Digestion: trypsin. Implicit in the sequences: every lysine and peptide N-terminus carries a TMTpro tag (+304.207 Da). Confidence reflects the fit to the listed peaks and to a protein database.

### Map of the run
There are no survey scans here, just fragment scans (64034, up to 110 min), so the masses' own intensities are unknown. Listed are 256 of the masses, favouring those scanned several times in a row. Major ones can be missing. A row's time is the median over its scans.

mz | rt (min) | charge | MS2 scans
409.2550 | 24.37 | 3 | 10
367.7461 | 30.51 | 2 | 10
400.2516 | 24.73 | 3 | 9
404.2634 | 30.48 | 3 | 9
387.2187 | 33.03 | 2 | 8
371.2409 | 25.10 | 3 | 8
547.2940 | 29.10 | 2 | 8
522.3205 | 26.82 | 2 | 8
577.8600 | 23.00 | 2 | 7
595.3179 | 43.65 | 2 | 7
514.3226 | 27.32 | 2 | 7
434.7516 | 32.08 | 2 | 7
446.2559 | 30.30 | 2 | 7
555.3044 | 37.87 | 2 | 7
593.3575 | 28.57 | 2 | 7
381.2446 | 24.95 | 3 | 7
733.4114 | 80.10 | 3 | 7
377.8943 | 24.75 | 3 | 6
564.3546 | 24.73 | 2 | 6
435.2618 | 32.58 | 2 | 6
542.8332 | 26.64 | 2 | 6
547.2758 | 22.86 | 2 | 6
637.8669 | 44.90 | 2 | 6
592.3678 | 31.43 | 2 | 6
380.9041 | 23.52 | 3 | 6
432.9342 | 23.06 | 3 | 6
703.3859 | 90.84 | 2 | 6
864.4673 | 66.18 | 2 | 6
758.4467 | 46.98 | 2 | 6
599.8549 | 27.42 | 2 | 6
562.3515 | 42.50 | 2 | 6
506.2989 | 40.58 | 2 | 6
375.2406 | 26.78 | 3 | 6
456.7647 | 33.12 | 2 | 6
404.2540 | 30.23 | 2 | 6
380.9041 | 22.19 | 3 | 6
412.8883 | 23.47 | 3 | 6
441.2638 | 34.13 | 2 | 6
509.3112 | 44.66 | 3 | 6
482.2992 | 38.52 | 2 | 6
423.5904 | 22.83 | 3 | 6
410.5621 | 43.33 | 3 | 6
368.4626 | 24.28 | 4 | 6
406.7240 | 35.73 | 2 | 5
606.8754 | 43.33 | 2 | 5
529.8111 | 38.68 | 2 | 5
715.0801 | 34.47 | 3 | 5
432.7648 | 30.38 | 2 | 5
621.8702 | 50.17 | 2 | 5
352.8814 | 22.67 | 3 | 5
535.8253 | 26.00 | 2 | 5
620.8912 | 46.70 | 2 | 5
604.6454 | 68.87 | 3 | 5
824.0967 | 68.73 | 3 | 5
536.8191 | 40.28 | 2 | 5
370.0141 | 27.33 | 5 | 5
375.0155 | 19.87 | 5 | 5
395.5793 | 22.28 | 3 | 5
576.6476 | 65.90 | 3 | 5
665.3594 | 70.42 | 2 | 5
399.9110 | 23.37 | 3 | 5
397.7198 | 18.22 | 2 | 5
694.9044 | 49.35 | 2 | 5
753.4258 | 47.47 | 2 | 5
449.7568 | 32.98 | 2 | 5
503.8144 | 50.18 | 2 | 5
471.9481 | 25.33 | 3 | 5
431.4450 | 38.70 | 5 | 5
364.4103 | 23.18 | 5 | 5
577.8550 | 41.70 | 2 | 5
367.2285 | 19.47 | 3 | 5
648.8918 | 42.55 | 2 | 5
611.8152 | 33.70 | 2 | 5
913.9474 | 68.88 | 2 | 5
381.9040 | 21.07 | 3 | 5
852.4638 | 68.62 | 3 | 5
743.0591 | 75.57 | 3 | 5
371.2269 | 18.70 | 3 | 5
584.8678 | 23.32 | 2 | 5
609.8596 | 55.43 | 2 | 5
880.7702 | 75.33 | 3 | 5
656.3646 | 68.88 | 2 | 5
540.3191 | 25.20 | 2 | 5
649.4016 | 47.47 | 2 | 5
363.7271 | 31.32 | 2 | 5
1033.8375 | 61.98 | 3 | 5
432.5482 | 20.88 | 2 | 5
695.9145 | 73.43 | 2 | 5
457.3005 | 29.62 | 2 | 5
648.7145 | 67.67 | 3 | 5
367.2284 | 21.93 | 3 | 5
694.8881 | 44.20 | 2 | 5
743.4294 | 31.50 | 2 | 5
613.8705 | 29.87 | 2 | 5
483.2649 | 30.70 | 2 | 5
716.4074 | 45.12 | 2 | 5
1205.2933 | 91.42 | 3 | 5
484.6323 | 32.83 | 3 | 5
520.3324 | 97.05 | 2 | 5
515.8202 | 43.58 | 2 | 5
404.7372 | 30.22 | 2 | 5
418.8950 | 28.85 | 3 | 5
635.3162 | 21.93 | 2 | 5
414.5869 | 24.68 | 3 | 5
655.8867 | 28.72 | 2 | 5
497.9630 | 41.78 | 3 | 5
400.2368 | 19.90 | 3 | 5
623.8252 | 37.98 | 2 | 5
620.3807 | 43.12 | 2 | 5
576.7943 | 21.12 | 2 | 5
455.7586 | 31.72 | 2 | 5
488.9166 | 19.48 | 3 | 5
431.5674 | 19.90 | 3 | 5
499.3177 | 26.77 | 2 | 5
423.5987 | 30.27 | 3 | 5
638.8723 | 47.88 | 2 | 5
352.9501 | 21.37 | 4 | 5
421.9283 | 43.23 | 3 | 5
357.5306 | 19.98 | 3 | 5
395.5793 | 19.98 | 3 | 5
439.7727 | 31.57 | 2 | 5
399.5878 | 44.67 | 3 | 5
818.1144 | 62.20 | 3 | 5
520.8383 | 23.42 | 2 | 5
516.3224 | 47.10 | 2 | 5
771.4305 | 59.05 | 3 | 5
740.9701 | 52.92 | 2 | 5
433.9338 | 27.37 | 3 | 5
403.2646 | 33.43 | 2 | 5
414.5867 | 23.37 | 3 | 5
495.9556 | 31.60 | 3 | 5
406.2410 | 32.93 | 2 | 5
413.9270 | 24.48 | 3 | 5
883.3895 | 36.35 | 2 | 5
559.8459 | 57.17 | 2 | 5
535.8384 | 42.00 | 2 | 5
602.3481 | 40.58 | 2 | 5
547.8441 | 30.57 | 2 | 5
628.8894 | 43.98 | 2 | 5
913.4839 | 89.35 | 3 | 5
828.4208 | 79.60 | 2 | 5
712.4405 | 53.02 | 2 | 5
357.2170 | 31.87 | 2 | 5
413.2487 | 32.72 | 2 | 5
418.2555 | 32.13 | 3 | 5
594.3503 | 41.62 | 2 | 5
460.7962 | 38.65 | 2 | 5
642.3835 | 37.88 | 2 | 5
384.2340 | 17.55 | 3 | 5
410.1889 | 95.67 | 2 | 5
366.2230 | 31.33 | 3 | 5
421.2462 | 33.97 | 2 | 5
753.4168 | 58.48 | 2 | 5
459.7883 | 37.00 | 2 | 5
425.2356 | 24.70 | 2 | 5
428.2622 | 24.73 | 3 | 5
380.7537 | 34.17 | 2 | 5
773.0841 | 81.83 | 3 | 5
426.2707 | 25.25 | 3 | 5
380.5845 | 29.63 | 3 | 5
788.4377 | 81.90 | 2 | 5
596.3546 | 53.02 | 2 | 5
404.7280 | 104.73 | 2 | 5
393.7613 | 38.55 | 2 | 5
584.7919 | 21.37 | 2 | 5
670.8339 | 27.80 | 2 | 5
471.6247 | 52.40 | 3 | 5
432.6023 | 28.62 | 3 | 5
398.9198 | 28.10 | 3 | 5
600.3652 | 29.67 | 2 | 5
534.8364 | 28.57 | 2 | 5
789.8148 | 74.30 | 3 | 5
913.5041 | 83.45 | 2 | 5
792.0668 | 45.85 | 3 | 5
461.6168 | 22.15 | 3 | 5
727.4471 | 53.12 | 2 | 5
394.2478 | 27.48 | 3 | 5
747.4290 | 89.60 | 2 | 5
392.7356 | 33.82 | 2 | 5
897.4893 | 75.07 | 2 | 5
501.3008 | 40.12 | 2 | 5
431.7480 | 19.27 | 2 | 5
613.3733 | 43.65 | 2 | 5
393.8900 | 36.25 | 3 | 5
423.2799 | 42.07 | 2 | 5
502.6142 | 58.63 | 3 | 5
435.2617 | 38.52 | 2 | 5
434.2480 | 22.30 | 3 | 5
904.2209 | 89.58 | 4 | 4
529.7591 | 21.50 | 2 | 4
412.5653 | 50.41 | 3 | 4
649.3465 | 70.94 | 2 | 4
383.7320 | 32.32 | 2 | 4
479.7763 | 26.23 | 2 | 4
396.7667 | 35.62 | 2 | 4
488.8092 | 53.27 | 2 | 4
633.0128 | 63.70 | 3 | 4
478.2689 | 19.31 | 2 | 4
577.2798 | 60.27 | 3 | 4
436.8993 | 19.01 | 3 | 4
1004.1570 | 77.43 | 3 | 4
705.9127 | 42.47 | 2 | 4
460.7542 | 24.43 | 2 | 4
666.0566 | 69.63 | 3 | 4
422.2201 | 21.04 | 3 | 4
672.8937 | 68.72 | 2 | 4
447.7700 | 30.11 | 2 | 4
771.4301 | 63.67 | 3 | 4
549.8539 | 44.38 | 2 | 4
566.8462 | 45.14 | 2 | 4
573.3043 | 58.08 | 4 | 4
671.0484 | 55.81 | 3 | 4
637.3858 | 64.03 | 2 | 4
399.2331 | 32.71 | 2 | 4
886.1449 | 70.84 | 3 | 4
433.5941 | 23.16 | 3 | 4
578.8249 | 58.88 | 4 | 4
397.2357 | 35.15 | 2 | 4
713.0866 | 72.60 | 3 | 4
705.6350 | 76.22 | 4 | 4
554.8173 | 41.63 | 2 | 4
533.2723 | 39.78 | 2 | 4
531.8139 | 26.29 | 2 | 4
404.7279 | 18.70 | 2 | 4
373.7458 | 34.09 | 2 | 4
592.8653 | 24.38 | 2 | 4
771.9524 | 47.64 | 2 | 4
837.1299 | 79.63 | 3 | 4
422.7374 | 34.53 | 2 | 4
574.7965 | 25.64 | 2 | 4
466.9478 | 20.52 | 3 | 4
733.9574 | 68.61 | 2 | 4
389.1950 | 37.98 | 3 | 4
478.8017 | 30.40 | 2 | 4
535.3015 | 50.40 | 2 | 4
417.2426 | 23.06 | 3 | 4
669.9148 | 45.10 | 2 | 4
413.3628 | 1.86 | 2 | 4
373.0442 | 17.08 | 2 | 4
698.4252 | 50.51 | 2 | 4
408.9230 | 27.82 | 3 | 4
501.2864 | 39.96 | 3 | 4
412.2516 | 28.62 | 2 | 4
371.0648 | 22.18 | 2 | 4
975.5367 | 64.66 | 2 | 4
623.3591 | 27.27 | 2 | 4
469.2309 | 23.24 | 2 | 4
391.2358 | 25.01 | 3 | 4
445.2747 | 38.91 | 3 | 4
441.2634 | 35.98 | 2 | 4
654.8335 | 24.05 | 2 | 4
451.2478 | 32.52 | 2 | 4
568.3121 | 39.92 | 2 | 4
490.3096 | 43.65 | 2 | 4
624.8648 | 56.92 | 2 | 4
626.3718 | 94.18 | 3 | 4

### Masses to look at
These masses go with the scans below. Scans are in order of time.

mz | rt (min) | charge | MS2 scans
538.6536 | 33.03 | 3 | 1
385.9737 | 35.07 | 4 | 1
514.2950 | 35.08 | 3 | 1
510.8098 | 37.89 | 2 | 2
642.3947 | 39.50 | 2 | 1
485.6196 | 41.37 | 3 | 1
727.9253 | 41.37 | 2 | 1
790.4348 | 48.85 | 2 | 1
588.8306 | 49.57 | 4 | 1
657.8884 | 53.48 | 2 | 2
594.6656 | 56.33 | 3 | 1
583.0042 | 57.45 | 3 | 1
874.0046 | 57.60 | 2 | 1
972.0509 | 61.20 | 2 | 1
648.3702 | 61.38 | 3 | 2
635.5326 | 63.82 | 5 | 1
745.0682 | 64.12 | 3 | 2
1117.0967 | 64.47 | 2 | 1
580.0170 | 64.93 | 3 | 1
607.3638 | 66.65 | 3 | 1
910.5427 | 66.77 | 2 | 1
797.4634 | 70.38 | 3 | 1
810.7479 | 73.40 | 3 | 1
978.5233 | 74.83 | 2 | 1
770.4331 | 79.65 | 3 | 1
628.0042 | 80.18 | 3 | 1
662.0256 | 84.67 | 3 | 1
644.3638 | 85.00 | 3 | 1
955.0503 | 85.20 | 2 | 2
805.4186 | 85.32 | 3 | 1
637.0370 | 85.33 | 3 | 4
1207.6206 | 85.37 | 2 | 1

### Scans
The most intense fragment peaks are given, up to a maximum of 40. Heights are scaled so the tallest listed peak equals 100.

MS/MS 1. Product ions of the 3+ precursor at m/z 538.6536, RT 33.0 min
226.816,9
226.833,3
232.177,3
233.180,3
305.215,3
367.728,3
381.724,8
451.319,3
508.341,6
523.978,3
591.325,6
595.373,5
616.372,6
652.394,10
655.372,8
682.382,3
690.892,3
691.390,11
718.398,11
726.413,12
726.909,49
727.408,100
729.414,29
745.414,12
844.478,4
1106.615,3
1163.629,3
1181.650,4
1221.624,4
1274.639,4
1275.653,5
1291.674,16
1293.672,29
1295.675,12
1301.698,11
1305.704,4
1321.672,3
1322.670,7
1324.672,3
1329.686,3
Peak assignments:
- 305.22: whole tag
- 381.72: b4^2+
- 451.32: y1
- 508.34: y2
- 595.37: y3
- 616.37: b3-17
- 652.39: y4
- 745.41: b4-17
- 844.48: b5-17
- 1106.62: b8
- 1163.63: b9
Likeliest peptide: TRAEVTGSGK, 90%

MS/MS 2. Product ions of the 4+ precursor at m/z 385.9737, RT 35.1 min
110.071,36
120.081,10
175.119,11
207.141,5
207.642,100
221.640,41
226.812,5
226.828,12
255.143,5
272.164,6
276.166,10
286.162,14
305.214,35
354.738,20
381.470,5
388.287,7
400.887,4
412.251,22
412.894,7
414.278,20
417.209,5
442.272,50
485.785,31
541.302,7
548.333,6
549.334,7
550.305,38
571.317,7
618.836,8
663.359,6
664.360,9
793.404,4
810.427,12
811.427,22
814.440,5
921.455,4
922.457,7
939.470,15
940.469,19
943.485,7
Peak assignments:
- 110.07: Imm-H
- 120.08: Imm-F
- 175.12: y1
- 221.64: b1^2+
- 276.17: y2
- 286.16: b2^2+
- 305.21: whole tag
- 354.74: y3^2+
- 381.47: precursor-18^4+
- 412.25: y4^2+
- 414.28: a1
- 417.21: b4^2+
- 442.27: b1
- 485.79: y5^2+
- 541.30: y6-18^2+
- 548.33: internal DK
- 550.31: y6^2+
- 571.32: b2
Likeliest peptide: HEFDKTR, 99%

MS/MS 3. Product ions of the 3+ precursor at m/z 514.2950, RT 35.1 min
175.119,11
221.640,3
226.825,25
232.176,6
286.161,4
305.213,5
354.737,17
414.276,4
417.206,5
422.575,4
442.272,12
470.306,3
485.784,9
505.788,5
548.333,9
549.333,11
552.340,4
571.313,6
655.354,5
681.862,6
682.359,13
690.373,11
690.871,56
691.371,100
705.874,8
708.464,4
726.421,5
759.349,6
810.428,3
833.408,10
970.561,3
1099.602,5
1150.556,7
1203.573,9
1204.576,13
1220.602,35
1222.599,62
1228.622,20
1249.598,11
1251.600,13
The same neutral mass as scan 2, at another charge and at about the same time. The peaks in common include scan 2's b1, b1^2+, b2, b2^2+, b4^2+, y1, y3^2+ and y5^2+.
Peak assignments:
- 175.12: y1
- 221.64: b1^2+
- 286.16: b2^2+
- 305.21: whole tag
- 354.74: y3^2+
- 414.28: a1
- 417.21: b4^2+
- 442.27: b1
- 485.78: y5^2+
- 571.31: b2
- 708.46: y3
- 833.41: b4
- 970.56: y5
- 1099.60: y6
Likeliest peptide: HEFDKTR, 95%

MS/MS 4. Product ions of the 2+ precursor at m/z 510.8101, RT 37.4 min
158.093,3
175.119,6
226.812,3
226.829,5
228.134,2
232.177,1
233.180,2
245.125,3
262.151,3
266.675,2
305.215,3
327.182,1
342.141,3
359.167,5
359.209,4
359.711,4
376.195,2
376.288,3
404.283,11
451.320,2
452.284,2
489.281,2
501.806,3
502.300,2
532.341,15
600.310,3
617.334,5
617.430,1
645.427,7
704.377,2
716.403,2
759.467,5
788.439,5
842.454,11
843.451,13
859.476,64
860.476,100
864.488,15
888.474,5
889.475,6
Peak assignments:
- 158.09: y1-17
- 175.12: y1
- 245.13: y2-17
- 262.15: y2
- 305.22: whole tag
- 359.17: y4-17
- 376.20: y4
- 489.28: y5
- 501.81: precursor-18^2+
- 502.30: precursor-17^2+
- 532.34: b2
- 617.43: a3
- 645.43: b3
- 759.47: b5
Likeliest peptide: NLLGGSR, 60%

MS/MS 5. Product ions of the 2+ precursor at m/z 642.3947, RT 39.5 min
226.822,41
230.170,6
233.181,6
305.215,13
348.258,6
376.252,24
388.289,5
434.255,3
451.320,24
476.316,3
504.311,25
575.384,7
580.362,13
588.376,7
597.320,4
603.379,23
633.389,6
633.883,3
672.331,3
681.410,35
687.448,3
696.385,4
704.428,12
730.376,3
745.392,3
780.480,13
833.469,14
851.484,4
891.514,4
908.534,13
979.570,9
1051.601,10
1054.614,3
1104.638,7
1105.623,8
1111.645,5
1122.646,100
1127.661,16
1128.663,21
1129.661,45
Peak assignments:
- 305.22: whole tag
- 348.26: a1
- 376.25: b1
- 451.32: y1
- 580.36: y2
- 633.39: b4
- 633.88: precursor-17^2+
- 704.43: b5
- 833.47: b6
- 891.51: y6-17
- 908.53: y6
Likeliest peptide: AVASAEK, 45%

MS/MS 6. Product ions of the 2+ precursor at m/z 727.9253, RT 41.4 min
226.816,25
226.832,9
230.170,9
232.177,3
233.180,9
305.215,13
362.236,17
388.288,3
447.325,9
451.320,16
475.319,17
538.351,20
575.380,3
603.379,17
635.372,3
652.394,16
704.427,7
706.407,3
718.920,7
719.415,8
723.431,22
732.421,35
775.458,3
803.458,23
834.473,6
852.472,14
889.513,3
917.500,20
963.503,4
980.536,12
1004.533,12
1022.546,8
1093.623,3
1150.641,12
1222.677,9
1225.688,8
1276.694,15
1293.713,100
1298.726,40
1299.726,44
Peak assignments:
- 305.22: whole tag
- 362.24: b1
- 447.33: a2
- 451.32: y1
- 475.32: b2
- 538.35: y2
- 575.38: a3
- 603.38: b3
- 635.37: y3-17
- 652.39: y3
- 704.43: a4
- 706.41: y4-17
- 718.92: precursor-18^2+
- 719.42: precursor-17^2+
- 723.43: y4
- 732.42: b4
- 775.46: a5
- 803.46: b5
- 852.47: y5
- 917.50: b6
- 963.50: y6-17
- 980.54: y6
- 1004.53: b7
- 1093.62: y7
Likeliest peptide: GLQEANSK, 99%

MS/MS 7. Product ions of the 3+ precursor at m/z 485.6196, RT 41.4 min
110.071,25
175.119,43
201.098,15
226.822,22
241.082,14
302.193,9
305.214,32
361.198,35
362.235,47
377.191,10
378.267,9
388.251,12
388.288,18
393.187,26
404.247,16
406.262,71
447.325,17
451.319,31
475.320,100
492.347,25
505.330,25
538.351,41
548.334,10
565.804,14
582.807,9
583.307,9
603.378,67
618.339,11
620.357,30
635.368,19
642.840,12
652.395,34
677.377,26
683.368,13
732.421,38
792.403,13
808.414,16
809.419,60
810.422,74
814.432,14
The same neutral mass as scan 6, at another charge and at about the same time. Shared peaks include that scan's b1, b2, b3, b4, y1, y2 and y3.
Peak assignments:
- 305.21: whole tag
- 362.24: b1
- 447.33: a2
- 451.32: y1
- 475.32: b2
- 538.35: y2
- 603.38: b3
- 635.37: y3-17
- 652.40: y3
- 732.42: b4
Likeliest peptide: GLQEANSK, 99%

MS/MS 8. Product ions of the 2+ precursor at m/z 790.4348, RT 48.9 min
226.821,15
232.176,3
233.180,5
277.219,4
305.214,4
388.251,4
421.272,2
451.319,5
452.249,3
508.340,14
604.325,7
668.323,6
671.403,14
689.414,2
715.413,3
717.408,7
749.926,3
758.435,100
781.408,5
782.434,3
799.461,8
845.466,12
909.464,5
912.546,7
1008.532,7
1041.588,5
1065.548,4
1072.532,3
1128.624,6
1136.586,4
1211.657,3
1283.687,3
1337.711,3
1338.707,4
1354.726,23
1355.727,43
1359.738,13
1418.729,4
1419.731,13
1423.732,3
Peak assignments:
- 305.21: whole tag
- 451.32: y1
- 452.25: b1
- 508.34: y2
- 604.33: b3-64
- 668.32: b3
- 671.40: y3
- 717.41: b4-64
- 758.44: precursor-64^2+
- 781.41: b4
- 782.43: y4-17
- 799.46: y4
- 845.47: b5-64
- 909.46: b5
- 912.55: y5
- 1008.53: b6-64
- 1041.59: y6
- 1065.55: b7-64
- 1072.53: b6
- 1128.62: y7
Likeliest peptide: M[Oxidation]SELQYGK, 99%

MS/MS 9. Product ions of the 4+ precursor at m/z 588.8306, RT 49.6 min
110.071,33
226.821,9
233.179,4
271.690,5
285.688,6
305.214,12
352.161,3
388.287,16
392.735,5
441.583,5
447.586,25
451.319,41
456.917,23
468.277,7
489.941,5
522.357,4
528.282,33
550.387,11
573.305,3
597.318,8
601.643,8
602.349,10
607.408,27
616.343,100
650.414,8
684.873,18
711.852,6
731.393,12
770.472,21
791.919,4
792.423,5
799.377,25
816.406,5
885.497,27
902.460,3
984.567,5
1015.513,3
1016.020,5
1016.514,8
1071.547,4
Peak assignments:
- 110.07: Imm-H
- 305.21: whole tag
- 352.16: internal HVD
- 451.32: y1
- 456.92: b6^3+
- 468.28: b1
- 489.94: b7^3+
- 528.28: b8^3+
- 550.39: y2
- 597.32: b2
- 601.64: b10^3+
- 607.41: y3
- 616.34: b5^2+
- 684.87: b6^2+
- 770.47: y4
- 791.92: b8^2+
- 792.42: b8^2+ 13C
- 799.38: b4
- 885.50: y5
- 984.57: y6
Likeliest peptide: YESDKHVDYGVK, 99%

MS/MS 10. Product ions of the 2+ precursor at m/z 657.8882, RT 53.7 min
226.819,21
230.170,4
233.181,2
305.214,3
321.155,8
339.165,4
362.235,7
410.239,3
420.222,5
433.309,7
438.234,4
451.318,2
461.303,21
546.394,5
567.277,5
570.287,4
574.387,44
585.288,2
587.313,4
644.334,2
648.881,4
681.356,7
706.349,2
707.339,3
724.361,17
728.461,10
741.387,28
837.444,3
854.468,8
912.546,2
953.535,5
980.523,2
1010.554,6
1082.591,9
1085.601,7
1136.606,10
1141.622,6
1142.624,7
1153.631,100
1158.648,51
Peak assignments:
- 305.21: whole tag
- 339.17: internal PGPS
- 362.24: b1
- 433.31: a2
- 438.23: internal PGPSV
- 461.30: b2
- 546.39: a3
- 567.28: internal PGPSVE
- 570.29: y5-17
- 574.39: b3
- 587.31: y5
- 644.33: y6
- 648.88: precursor-18^2+
- 724.36: y7-17
- 728.46: b5
- 741.39: y7
- 837.44: y8-17
- 854.47: y8
- 912.55: b7
- 953.54: y9
Likeliest peptide: GVLPGPSVER, 99%

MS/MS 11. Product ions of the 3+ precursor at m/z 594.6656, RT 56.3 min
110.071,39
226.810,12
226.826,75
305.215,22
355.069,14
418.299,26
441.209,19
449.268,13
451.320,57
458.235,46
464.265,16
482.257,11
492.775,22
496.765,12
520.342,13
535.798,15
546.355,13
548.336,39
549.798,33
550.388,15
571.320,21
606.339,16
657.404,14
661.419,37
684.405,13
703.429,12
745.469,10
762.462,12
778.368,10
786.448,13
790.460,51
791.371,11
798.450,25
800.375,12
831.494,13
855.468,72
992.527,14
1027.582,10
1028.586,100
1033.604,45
Peak assignments:
- 110.07: Imm-H
- 305.22: whole tag
- 441.21: y4-17
- 449.27: b2
- 458.24: y4
- 464.27: b6^2+
- 492.78: b7^2+
- 496.77: y9^2+
- 520.34: a3
- 548.34: b3
- 549.80: b8^2+
- 571.32: y5
- 606.34: b9^2+
- 661.42: b4
- 684.41: y6
- 790.46: b5
- 798.45: y7
- 855.47: y8
- 992.53: y9
Likeliest peptide: SGVLEHGNILPGER, 99%

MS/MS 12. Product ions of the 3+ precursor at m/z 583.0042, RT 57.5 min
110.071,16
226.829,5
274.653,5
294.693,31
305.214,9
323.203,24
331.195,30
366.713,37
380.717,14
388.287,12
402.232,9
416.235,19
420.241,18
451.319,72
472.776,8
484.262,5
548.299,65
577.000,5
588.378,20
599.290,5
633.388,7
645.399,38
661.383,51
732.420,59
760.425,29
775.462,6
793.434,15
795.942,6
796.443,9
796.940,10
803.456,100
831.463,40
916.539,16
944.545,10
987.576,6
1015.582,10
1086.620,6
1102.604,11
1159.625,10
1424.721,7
Peak assignments:
- 110.07: Imm-H
- 294.69: y2^2+
- 305.21: whole tag
- 323.20: y3^2+
- 380.72: y4^2+
- 416.24: y5^2+
- 420.24: b1
- 451.32: y1
- 472.78: y6^2+
- 548.30: b2
- 577.00: precursor-18^3+
- 588.38: y2
- 633.39: a3
- 645.40: y3
- 661.38: b3
- 732.42: b4
- 760.43: y4
- 775.46: a5
- 803.46: b5
- 831.46: y5
- 916.54: b6
- 944.55: y6
- 987.58: b7
- 1015.58: y7
- 1086.62: y8
- 1102.60: b8
- 1159.63: b9
Likeliest peptide: DQLAAIADGHK, 99%

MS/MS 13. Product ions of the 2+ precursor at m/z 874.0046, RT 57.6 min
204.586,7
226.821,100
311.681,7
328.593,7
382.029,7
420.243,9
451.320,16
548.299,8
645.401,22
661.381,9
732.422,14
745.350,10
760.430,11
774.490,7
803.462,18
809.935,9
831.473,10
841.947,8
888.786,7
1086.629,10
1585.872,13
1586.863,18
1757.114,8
The same neutral mass as scan 12, at another charge and at about the same time. The peaks in common include scan 12's b3, b4, b5, y1, y3, y4, y5 and y8.
Peak assignments:
- 420.24: b1
- 451.32: y1
- 548.30: b2
- 645.40: y3
- 661.38: b3
- 732.42: b4
- 760.43: y4
- 803.46: b5
- 831.47: y5
- 1086.63: y8
Likeliest peptide: DQLAAIADGHK, 99%

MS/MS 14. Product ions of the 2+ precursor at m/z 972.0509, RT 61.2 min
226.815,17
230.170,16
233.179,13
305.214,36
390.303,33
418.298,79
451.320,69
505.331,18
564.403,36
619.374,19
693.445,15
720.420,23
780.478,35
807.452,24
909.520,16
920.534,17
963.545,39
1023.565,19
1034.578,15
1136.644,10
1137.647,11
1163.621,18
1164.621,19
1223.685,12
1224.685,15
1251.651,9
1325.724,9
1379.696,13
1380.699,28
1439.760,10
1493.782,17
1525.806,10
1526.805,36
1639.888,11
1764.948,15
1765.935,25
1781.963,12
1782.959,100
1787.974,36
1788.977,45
Peak assignments:
- 305.21: whole tag
- 390.30: a1
- 418.30: b1
- 451.32: y1
- 505.33: b2
- 564.40: y2
- 619.37: b3
- 693.45: y3
- 720.42: b4
- 780.48: y4
- 807.45: b5
- 909.52: y5
- 920.53: b6
- 963.55: precursor-17^2+
- 1023.57: y6
- 1034.58: b7
- 1136.64: y7
- 1137.65: y7 13C
- 1163.62: b8
- 1164.62: b8 13C
- 1223.69: y8
- 1224.69: y8 13C
- 1379.70: b10
- 1525.81: y11
Likeliest peptide: ISNTSLNESELK, 99%

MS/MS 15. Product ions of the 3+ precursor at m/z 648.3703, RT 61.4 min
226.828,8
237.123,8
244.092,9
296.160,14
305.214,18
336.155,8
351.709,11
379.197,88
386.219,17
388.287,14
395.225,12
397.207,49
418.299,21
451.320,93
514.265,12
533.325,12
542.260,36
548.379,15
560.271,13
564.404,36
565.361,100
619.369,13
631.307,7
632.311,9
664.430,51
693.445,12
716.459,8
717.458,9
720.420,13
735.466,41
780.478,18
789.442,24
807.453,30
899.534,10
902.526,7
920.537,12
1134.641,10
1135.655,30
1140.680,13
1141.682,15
Same neutral mass as scan 14, in a different charge state and at about the same time. Recurring here: that scan's b3, b4, b5, b6, y1, y2, y3 and y4.
Peak assignments:
- 305.21: whole tag
- 418.30: b1
- 451.32: y1
- 564.40: y2
- 619.37: b3
- 693.45: y3
- 720.42: b4
- 780.48: y4
- 789.44: b5-18
- 807.45: b5
- 902.53: b6-18
- 920.54: b6
Likeliest peptide: ISNTSLNESELK, 99%

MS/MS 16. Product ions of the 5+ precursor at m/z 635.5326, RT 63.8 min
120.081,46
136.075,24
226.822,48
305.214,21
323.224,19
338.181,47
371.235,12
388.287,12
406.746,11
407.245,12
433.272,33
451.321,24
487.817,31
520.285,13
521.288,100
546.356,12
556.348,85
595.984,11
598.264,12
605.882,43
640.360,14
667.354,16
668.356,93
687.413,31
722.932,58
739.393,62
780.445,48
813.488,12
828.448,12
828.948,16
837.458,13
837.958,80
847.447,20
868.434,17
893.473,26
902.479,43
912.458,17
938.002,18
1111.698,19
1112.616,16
Peak assignments:
- 120.08: Imm-F
- 136.08: Imm-Y
- 305.21: whole tag
- 338.18: y2
- 433.27: b1
- 546.36: b2
- 598.26: y10^2+
- 828.45: b9^2+
- 828.95: b9^2+ 13C
- 847.45: b5
Likeliest peptide: QIDGEFKDNPLLHAGHNEPDYR, 90%

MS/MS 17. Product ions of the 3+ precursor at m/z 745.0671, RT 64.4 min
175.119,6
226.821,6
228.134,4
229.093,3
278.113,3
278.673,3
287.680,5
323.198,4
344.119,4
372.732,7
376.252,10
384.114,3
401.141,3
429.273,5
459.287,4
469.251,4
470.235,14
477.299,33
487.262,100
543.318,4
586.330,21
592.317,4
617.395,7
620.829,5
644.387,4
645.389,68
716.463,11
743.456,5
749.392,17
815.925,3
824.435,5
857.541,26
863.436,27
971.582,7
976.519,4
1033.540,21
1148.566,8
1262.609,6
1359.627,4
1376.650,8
Peak assignments:
- 175.12: y1
- 228.13: internal IN
- 229.09: internal NN
- 278.11: internal NY
- 344.12: internal NND
- 376.25: b1
- 401.14: internal NNDG
- 459.29: b2-18
- 469.25: y4-18
- 470.24: y4-17
- 477.30: b2
- 487.26: y4
- 586.33: y5
- 617.40: a4
- 645.39: b4
- 749.39: y6
- 857.54: b6
- 863.44: y7
- 971.58: b7
- 976.52: y8
- 1033.54: y9
- 1148.57: y10
- 1262.61: y11
- 1359.63: y12-17
- 1376.65: y12
Likeliest peptide: ATPAVINNDGLNYVPTNR, 99%

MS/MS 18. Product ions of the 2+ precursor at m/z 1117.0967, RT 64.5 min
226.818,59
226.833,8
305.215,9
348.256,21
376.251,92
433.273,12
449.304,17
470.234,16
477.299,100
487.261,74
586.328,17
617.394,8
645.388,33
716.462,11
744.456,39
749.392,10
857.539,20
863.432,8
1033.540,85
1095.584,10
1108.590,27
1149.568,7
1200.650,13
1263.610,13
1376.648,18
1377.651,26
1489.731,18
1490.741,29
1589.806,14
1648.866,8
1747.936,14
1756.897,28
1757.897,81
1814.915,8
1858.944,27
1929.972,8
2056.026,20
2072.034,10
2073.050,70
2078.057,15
Same neutral mass as scan 17, at another charge and at about the same time. The peaks in common include scan 17's b4, b6, y4, y5, y6, y7, y9 and y12.
Peak assignments:
- 305.22: whole tag
- 348.26: a1
- 376.25: b1
- 449.30: a2
- 470.23: y4-17
- 477.30: b2
- 487.26: y4
- 586.33: y5
- 617.39: a4
- 645.39: b4
- 716.46: a5
- 744.46: b5
- 749.39: y6
- 857.54: b6
- 863.43: y7
- 1033.54: y9
- 1108.59: precursor-17^2+
- 1200.65: b9
- 1376.65: y12
- 1377.65: y12 13C
- 1489.73: y13
- 1490.74: y13 13C
- 1756.90: y16
Likeliest peptide: ATPAVINNDGLNYVPTNR, 99%

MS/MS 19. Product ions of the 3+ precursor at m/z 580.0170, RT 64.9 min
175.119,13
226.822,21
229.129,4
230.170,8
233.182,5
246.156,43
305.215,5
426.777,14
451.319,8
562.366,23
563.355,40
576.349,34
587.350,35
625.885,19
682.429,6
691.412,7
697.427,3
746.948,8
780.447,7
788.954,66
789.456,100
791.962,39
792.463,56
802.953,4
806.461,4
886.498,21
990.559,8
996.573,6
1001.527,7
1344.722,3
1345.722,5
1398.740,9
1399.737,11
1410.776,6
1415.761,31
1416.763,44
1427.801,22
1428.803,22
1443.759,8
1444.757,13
Peak assignments:
- 175.12: y1
- 229.13: y2-17
- 246.16: y2
- 305.22: whole tag
- 426.78: b2^2+
- 576.35: b5^2+
- 587.35: y5
- 625.89: b6^2+
- 682.43: b7^2+
- 746.95: b8^2+
- 886.50: y8
- 1001.53: y9
Likeliest peptide: KDLADVIEAR, 99%

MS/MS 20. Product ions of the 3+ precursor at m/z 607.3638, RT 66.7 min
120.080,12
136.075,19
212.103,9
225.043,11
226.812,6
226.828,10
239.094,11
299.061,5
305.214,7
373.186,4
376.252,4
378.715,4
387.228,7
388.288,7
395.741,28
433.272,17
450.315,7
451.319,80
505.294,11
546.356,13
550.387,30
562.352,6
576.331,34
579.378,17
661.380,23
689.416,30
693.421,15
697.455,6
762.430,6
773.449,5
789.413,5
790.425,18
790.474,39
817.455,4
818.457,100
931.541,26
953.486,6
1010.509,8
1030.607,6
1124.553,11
Peak assignments:
- 212.10: internal PN
- 305.21: whole tag
- 376.25: b1
- 387.23: y4-17^2+
- 395.74: y4^2+
- 451.32: y1
- 505.29: b2
- 562.35: y2-17
- 576.33: b3
- 579.38: y2
- 689.42: b4
- 693.42: y3
- 773.45: y4-17
- 790.47: y4
- 818.46: b5
- 931.54: b6
- 1030.61: b7
Likeliest peptide: AEALEIVPNQK, 99%

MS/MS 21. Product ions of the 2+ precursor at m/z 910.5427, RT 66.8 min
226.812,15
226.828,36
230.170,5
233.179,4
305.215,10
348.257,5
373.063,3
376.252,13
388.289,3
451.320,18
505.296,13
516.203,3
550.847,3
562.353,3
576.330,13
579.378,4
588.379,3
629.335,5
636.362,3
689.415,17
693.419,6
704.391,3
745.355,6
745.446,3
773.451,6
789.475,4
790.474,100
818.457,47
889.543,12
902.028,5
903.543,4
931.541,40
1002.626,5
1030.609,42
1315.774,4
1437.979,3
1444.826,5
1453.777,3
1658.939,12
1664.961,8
The same neutral mass as scan 20, in a different charge state and at about the same time. The peaks in common include that scan's b4, b5, b6, b7, y1, y2, y3 and y4.
Peak assignments:
- 305.22: whole tag
- 348.26: a1
- 376.25: b1
- 451.32: y1
- 505.30: b2
- 562.35: y2-17
- 576.33: b3
- 579.38: y2
- 689.42: b4
- 693.42: y3
- 773.45: y4-17
- 790.47: y4
- 818.46: b5
- 889.54: y5
- 902.03: precursor-17^2+
- 903.54: a6
- 931.54: b6
- 1002.63: y6
- 1030.61: b7
- 1444.83: y10
Likeliest peptide: AEALEIVPNQK, 99%

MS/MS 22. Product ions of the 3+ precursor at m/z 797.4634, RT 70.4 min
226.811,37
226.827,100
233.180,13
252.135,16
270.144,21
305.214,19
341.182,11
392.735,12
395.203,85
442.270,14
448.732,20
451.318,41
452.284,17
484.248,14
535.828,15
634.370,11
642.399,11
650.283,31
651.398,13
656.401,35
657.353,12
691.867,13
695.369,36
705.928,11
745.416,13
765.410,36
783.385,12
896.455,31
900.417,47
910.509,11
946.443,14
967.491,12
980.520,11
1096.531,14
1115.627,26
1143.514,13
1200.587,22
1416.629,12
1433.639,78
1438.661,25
Peak assignments:
- 305.21: whole tag
- 451.32: y1
- 535.83: b4^2+
- 634.37: y3-17
- 651.40: y3
- 656.40: b6^2+
- 705.93: b7^2+
- 980.52: y6
Likeliest peptide: GKEFIQVAEEAEK, 90%
Another precursor seems to contribute: FQDVGSFDYGR (2+), giving y3 395.20, b3 695.37, y8 900.42, b8 1200.59

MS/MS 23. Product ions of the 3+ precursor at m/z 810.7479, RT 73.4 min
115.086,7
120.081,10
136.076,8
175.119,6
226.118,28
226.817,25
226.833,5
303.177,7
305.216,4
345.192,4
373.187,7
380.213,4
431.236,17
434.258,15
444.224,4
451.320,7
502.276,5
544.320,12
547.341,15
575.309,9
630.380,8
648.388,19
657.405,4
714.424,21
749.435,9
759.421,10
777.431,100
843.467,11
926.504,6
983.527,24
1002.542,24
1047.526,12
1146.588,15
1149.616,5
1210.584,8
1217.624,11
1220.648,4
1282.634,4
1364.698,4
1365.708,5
Peak assignments:
- 120.08: Imm-F
- 136.08: Imm-Y
- 175.12: y1
- 226.12: internal PQ
- 303.18: y2
- 305.22: whole tag
- 373.19: internal PQF
- 431.24: y3
- 434.26: b1
- 444.22: internal PQFA
- 544.32: y4
- 547.34: b2
- 630.38: b3-18
- 648.39: b3
- 657.41: y5
- 714.42: y6
- 749.44: a4
- 759.42: b4-18
- 777.43: b4
- 843.47: y7
- 926.50: y8-64
- 983.53: y9-64
- 1002.54: b6
- 1047.53: y9
- 1146.59: y10-64
- 1149.62: b7
- 1210.58: y10
- 1217.62: y11-64
- 1220.65: b8
- 1364.70: y12-64
- 1365.71: b9-18
Likeliest peptide: EITEPQFAYGM[Oxidation]EGLLQQR, 99%

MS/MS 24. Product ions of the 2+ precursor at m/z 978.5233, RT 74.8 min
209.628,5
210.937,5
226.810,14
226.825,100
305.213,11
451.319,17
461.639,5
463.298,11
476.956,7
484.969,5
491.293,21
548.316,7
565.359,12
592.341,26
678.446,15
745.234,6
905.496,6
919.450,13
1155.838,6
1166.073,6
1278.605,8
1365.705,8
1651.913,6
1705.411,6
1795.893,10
Peak assignments:
- 305.21: whole tag
- 451.32: y1
- 463.30: a1
- 491.29: b1
- 565.36: y2
- 592.34: b2
- 678.45: y3
- 919.45: b5
- 1278.61: b8
Likeliest peptide: WTPDDEMVLNK, 99%

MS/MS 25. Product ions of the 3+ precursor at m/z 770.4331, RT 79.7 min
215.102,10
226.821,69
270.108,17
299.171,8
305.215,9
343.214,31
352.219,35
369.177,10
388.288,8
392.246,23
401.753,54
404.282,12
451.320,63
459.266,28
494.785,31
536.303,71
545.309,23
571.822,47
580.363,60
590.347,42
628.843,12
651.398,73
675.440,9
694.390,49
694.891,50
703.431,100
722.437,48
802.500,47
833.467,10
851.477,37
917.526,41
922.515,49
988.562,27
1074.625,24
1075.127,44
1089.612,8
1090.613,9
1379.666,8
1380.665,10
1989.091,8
Peak assignments:
- 215.10: internal VD
- 299.17: internal ANL
- 305.22: whole tag
- 392.25: b1
- 451.32: y1
- 580.36: y2
- 590.35: b3
- 651.40: y3
- 675.44: a4
- 703.43: b4
- 722.44: y4
- 802.50: b5
- 833.47: y5-18
- 851.48: y5
- 917.53: b6
- 922.52: y6
- 988.56: b7
- 1089.61: b8
- 1090.61: b8 13C
Likeliest peptide: SPTIVDATANLAEAAEK, 99%

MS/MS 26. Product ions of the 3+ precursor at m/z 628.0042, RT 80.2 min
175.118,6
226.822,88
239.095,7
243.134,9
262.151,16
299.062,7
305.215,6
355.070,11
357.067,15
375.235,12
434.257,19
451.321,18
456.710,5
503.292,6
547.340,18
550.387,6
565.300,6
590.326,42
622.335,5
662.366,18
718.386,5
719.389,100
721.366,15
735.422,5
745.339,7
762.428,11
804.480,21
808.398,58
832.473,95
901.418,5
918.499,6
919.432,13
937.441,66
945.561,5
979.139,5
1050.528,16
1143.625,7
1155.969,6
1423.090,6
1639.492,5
Peak assignments:
- 175.12: y1
- 243.13: internal IE
- 262.15: y2
- 305.22: whole tag
- 375.24: y3
- 434.26: b1
- 503.29: y4
- 547.34: b2
- 590.33: y5
- 662.37: b3
- 719.39: b4
- 721.37: y6
- 804.48: a5
- 808.40: y7
- 832.47: b5
- 919.43: y8-18
- 937.44: y8
- 945.56: b6
- 1050.53: y9
- 1143.63: b8-18
Likeliest peptide: EIN[Deamidated]GLIESMSQISR, 99%

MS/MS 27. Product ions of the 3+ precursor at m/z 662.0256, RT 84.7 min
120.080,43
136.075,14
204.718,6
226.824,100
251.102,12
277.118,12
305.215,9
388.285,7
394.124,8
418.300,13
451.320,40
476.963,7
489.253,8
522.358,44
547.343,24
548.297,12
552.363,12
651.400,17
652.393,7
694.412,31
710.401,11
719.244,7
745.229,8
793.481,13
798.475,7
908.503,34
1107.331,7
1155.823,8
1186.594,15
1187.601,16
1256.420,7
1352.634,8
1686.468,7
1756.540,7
Peak assignments:
- 120.08: Imm-F
- 136.08: Imm-Y
- 277.12: internal EF
- 305.22: whole tag
- 394.12: internal DYD
- 418.30: b1
- 451.32: y1
- 522.36: y2
- 547.34: b2
- 651.40: y3
- 694.41: b3
- 793.48: b4
- 798.48: y4
- 908.50: b5
- 1186.59: b7
- 1187.60: b7 13C
Likeliest peptide: LEFVDYDFEAK, 99%

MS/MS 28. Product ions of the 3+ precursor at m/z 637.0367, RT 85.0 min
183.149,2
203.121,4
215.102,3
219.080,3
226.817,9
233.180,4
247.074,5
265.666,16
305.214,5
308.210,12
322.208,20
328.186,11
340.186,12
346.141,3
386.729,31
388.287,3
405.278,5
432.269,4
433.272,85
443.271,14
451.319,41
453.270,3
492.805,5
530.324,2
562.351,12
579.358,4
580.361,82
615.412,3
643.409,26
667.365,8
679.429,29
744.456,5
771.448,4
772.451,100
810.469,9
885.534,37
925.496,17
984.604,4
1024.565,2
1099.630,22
Peak assignments:
- 215.10: internal VD
- 219.08: internal DM-28
- 247.07: internal DM
- 305.21: whole tag
- 328.19: internal LVD
- 340.19: internal PLE
- 346.14: internal VDM
- 405.28: a1
- 433.27: b1
- 451.32: y1
- 453.27: internal PLEL
- 530.32: b2
- 562.35: y2-18
- 580.36: y2
- 615.41: a3
- 643.41: b3
- 667.37: internal PLELVD
- 679.43: y3
- 744.46: a4
- 772.45: b4
- 810.47: y4
- 885.53: b5
- 925.50: y5
- 984.60: b6
- 1024.57: y6
- 1099.63: b7
Likeliest peptide: QPLELVDMVEK, 99%

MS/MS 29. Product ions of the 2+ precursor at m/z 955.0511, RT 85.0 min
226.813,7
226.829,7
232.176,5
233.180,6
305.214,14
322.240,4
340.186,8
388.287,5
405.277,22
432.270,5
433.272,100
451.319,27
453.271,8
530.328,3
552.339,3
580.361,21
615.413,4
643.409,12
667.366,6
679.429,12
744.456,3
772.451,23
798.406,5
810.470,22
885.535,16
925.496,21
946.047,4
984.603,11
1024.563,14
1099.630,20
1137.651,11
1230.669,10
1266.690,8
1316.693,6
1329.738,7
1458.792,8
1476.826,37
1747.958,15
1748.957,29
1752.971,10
Same neutral mass as scan 28, in a different charge state and at about the same time. Recurring here: that scan's b6, b7, y1, y2, y3, y4, y5 and y6.
Peak assignments:
- 305.21: whole tag
- 340.19: internal PLE
- 405.28: a1
- 433.27: b1
- 451.32: y1
- 453.27: internal PLEL
- 530.33: b2
- 552.34: internal PLELV
- 580.36: y2
- 615.41: a3
- 643.41: b3
- 667.37: internal PLELVD
- 679.43: y3
- 744.46: a4
- 772.45: b4
- 810.47: y4
- 885.54: b5
- 925.50: y5
- 946.05: precursor-18^2+
- 984.60: b6
- 1024.56: y6
- 1099.63: b7
- 1137.65: y7
- 1230.67: b8
- 1266.69: y8
- 1329.74: b9
- 1458.79: b10
- 1476.83: y10
Likeliest peptide: QPLELVDMVEK, 99%

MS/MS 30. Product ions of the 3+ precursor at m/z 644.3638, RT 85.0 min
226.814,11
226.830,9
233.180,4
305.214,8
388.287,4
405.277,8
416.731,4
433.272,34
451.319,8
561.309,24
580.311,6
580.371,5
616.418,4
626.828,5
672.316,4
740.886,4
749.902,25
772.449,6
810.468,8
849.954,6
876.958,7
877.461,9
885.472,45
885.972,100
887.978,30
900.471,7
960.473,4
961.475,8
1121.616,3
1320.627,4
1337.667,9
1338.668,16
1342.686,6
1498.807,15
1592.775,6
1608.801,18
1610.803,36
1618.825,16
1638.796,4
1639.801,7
Compared with scan 28, the neutral mass is about 21.98 Da heavier. The peaks in common include that scan's b1, b4, y1 and y4. Shifted by that mass: scan 28's b7 to 1121.62.
Peak assignments:
- 305.21: whole tag
- 405.28: a1
- 433.27: b1
- 451.32: y1
- 749.90: y10^2+
- 772.45: b4
- 810.47: y4
- 1121.62: b7
- 1498.81: y10
Likeliest peptide: QPLELVDMVEK with a sodium ion in place of a proton (+21.982 Da) (unlocalised), 90%

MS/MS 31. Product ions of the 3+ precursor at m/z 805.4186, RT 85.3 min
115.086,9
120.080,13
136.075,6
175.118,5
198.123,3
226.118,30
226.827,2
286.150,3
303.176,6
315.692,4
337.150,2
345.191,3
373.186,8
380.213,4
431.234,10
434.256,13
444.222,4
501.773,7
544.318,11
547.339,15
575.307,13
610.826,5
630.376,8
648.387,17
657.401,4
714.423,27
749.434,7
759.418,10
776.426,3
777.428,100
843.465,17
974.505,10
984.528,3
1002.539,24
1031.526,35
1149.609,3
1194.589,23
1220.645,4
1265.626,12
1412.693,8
Against scan 23, the neutral mass is about 15.99 Da lighter. Recurring here: scan 23's b8, y1, y2, y3, y4, y5, y6 and y7. Shifted by that mass: that scan's y9 to 1031.53, y10 to 1194.59.
Peak assignments:
- 120.08: Imm-F
- 136.08: Imm-Y
- 175.12: y1
- 198.12: internal PQ-28
- 226.12: internal PQ
- 286.15: y2-17
- 303.18: y2
- 373.19: internal PQF
- 431.23: y3
- 434.26: b1
- 444.22: internal PQFA
- 544.32: y4
- 547.34: b2
- 630.38: b3-18
- 648.39: b3
- 657.40: y5
- 714.42: y6
- 749.43: a4
- 759.42: b4-18
- 777.43: b4
- 843.47: y7
- 974.51: y8
- 984.53: b6-18
- 1002.54: b6
- 1031.53: y9
- 1149.61: b7
- 1194.59: y10
- 1220.65: b8
- 1265.63: y11
- 1412.69: y12
Likeliest peptide: EITEPQFAYGMEGLLQQR, 99%

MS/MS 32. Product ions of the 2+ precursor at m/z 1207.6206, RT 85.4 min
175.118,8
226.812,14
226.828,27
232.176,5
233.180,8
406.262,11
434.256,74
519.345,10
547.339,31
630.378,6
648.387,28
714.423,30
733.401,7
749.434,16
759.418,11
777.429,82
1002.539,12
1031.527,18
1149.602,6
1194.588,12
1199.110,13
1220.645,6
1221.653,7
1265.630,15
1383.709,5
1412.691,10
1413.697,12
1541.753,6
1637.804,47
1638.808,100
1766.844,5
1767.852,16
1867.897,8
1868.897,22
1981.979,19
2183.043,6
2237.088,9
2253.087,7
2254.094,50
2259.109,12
The same neutral mass as scan 31, at another charge and at about the same time. Recurring here: that scan's b7, b8, y1, y6, y9, y10, y11 and y12.
Peak assignments:
- 175.12: y1
- 406.26: a1
- 434.26: b1
- 519.35: a2
- 547.34: b2
- 630.38: b3-18
- 648.39: b3
- 714.42: y6
- 749.43: a4
- 759.42: b4-18
- 777.43: b4
- 1002.54: b6
- 1031.53: y9
- 1149.60: b7
- 1194.59: y10
- 1199.11: precursor-17^2+
- 1220.65: b8
- 1221.65: b8 13C
- 1265.63: y11
- 1383.71: b9
- 1412.69: y12
- 1413.70: y12 13C
- 1637.80: y14
- 1766.84: y15
- 1867.90: y16
Likeliest peptide: EITEPQFAYGMEGLLQQR, 99%

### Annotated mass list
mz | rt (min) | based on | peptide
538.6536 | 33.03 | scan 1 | TRAEVTGSGK
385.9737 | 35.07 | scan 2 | HEFDKTR
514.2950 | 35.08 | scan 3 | HEFDKTR
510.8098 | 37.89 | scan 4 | NLLGGSR (uncertain)
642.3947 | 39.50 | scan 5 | AVASAEK (only a guess)
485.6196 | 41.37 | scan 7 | GLQEANSK
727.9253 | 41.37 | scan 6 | GLQEANSK
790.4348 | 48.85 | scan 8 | M[Oxidation]SELQYGK
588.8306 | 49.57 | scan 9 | YESDKHVDYGVK
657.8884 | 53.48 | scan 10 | GVLPGPSVER
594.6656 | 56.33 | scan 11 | SGVLEHGNILPGER
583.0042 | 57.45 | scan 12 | DQLAAIADGHK
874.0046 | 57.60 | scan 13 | DQLAAIADGHK
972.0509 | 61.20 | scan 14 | ISNTSLNESELK
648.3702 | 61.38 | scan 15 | ISNTSLNESELK
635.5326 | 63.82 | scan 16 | QIDGEFKDNPLLHAGHNEPDYR
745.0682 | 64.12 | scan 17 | ATPAVINNDGLNYVPTNR
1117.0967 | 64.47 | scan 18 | ATPAVINNDGLNYVPTNR
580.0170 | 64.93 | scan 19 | KDLADVIEAR
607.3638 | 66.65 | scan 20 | AEALEIVPNQK
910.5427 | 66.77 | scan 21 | AEALEIVPNQK
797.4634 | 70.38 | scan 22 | GKEFIQVAEEAEK
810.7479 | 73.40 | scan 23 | EITEPQFAYGM[Oxidation]EGLLQQR
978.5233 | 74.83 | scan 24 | WTPDDEMVLNK
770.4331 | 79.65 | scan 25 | SPTIVDATANLAEAAEK
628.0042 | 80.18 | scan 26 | EIN[Deamidated]GLIESMSQISR
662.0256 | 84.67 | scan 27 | LEFVDYDFEAK
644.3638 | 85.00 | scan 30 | QPLELVDMVEK plus a sodium ion in place of a proton (+21.982 Da), site not determined
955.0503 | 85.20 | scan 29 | QPLELVDMVEK
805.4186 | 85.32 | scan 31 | EITEPQFAYGMEGLLQQR
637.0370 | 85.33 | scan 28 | QPLELVDMVEK
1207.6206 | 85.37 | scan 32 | EITEPQFAYGMEGLLQQR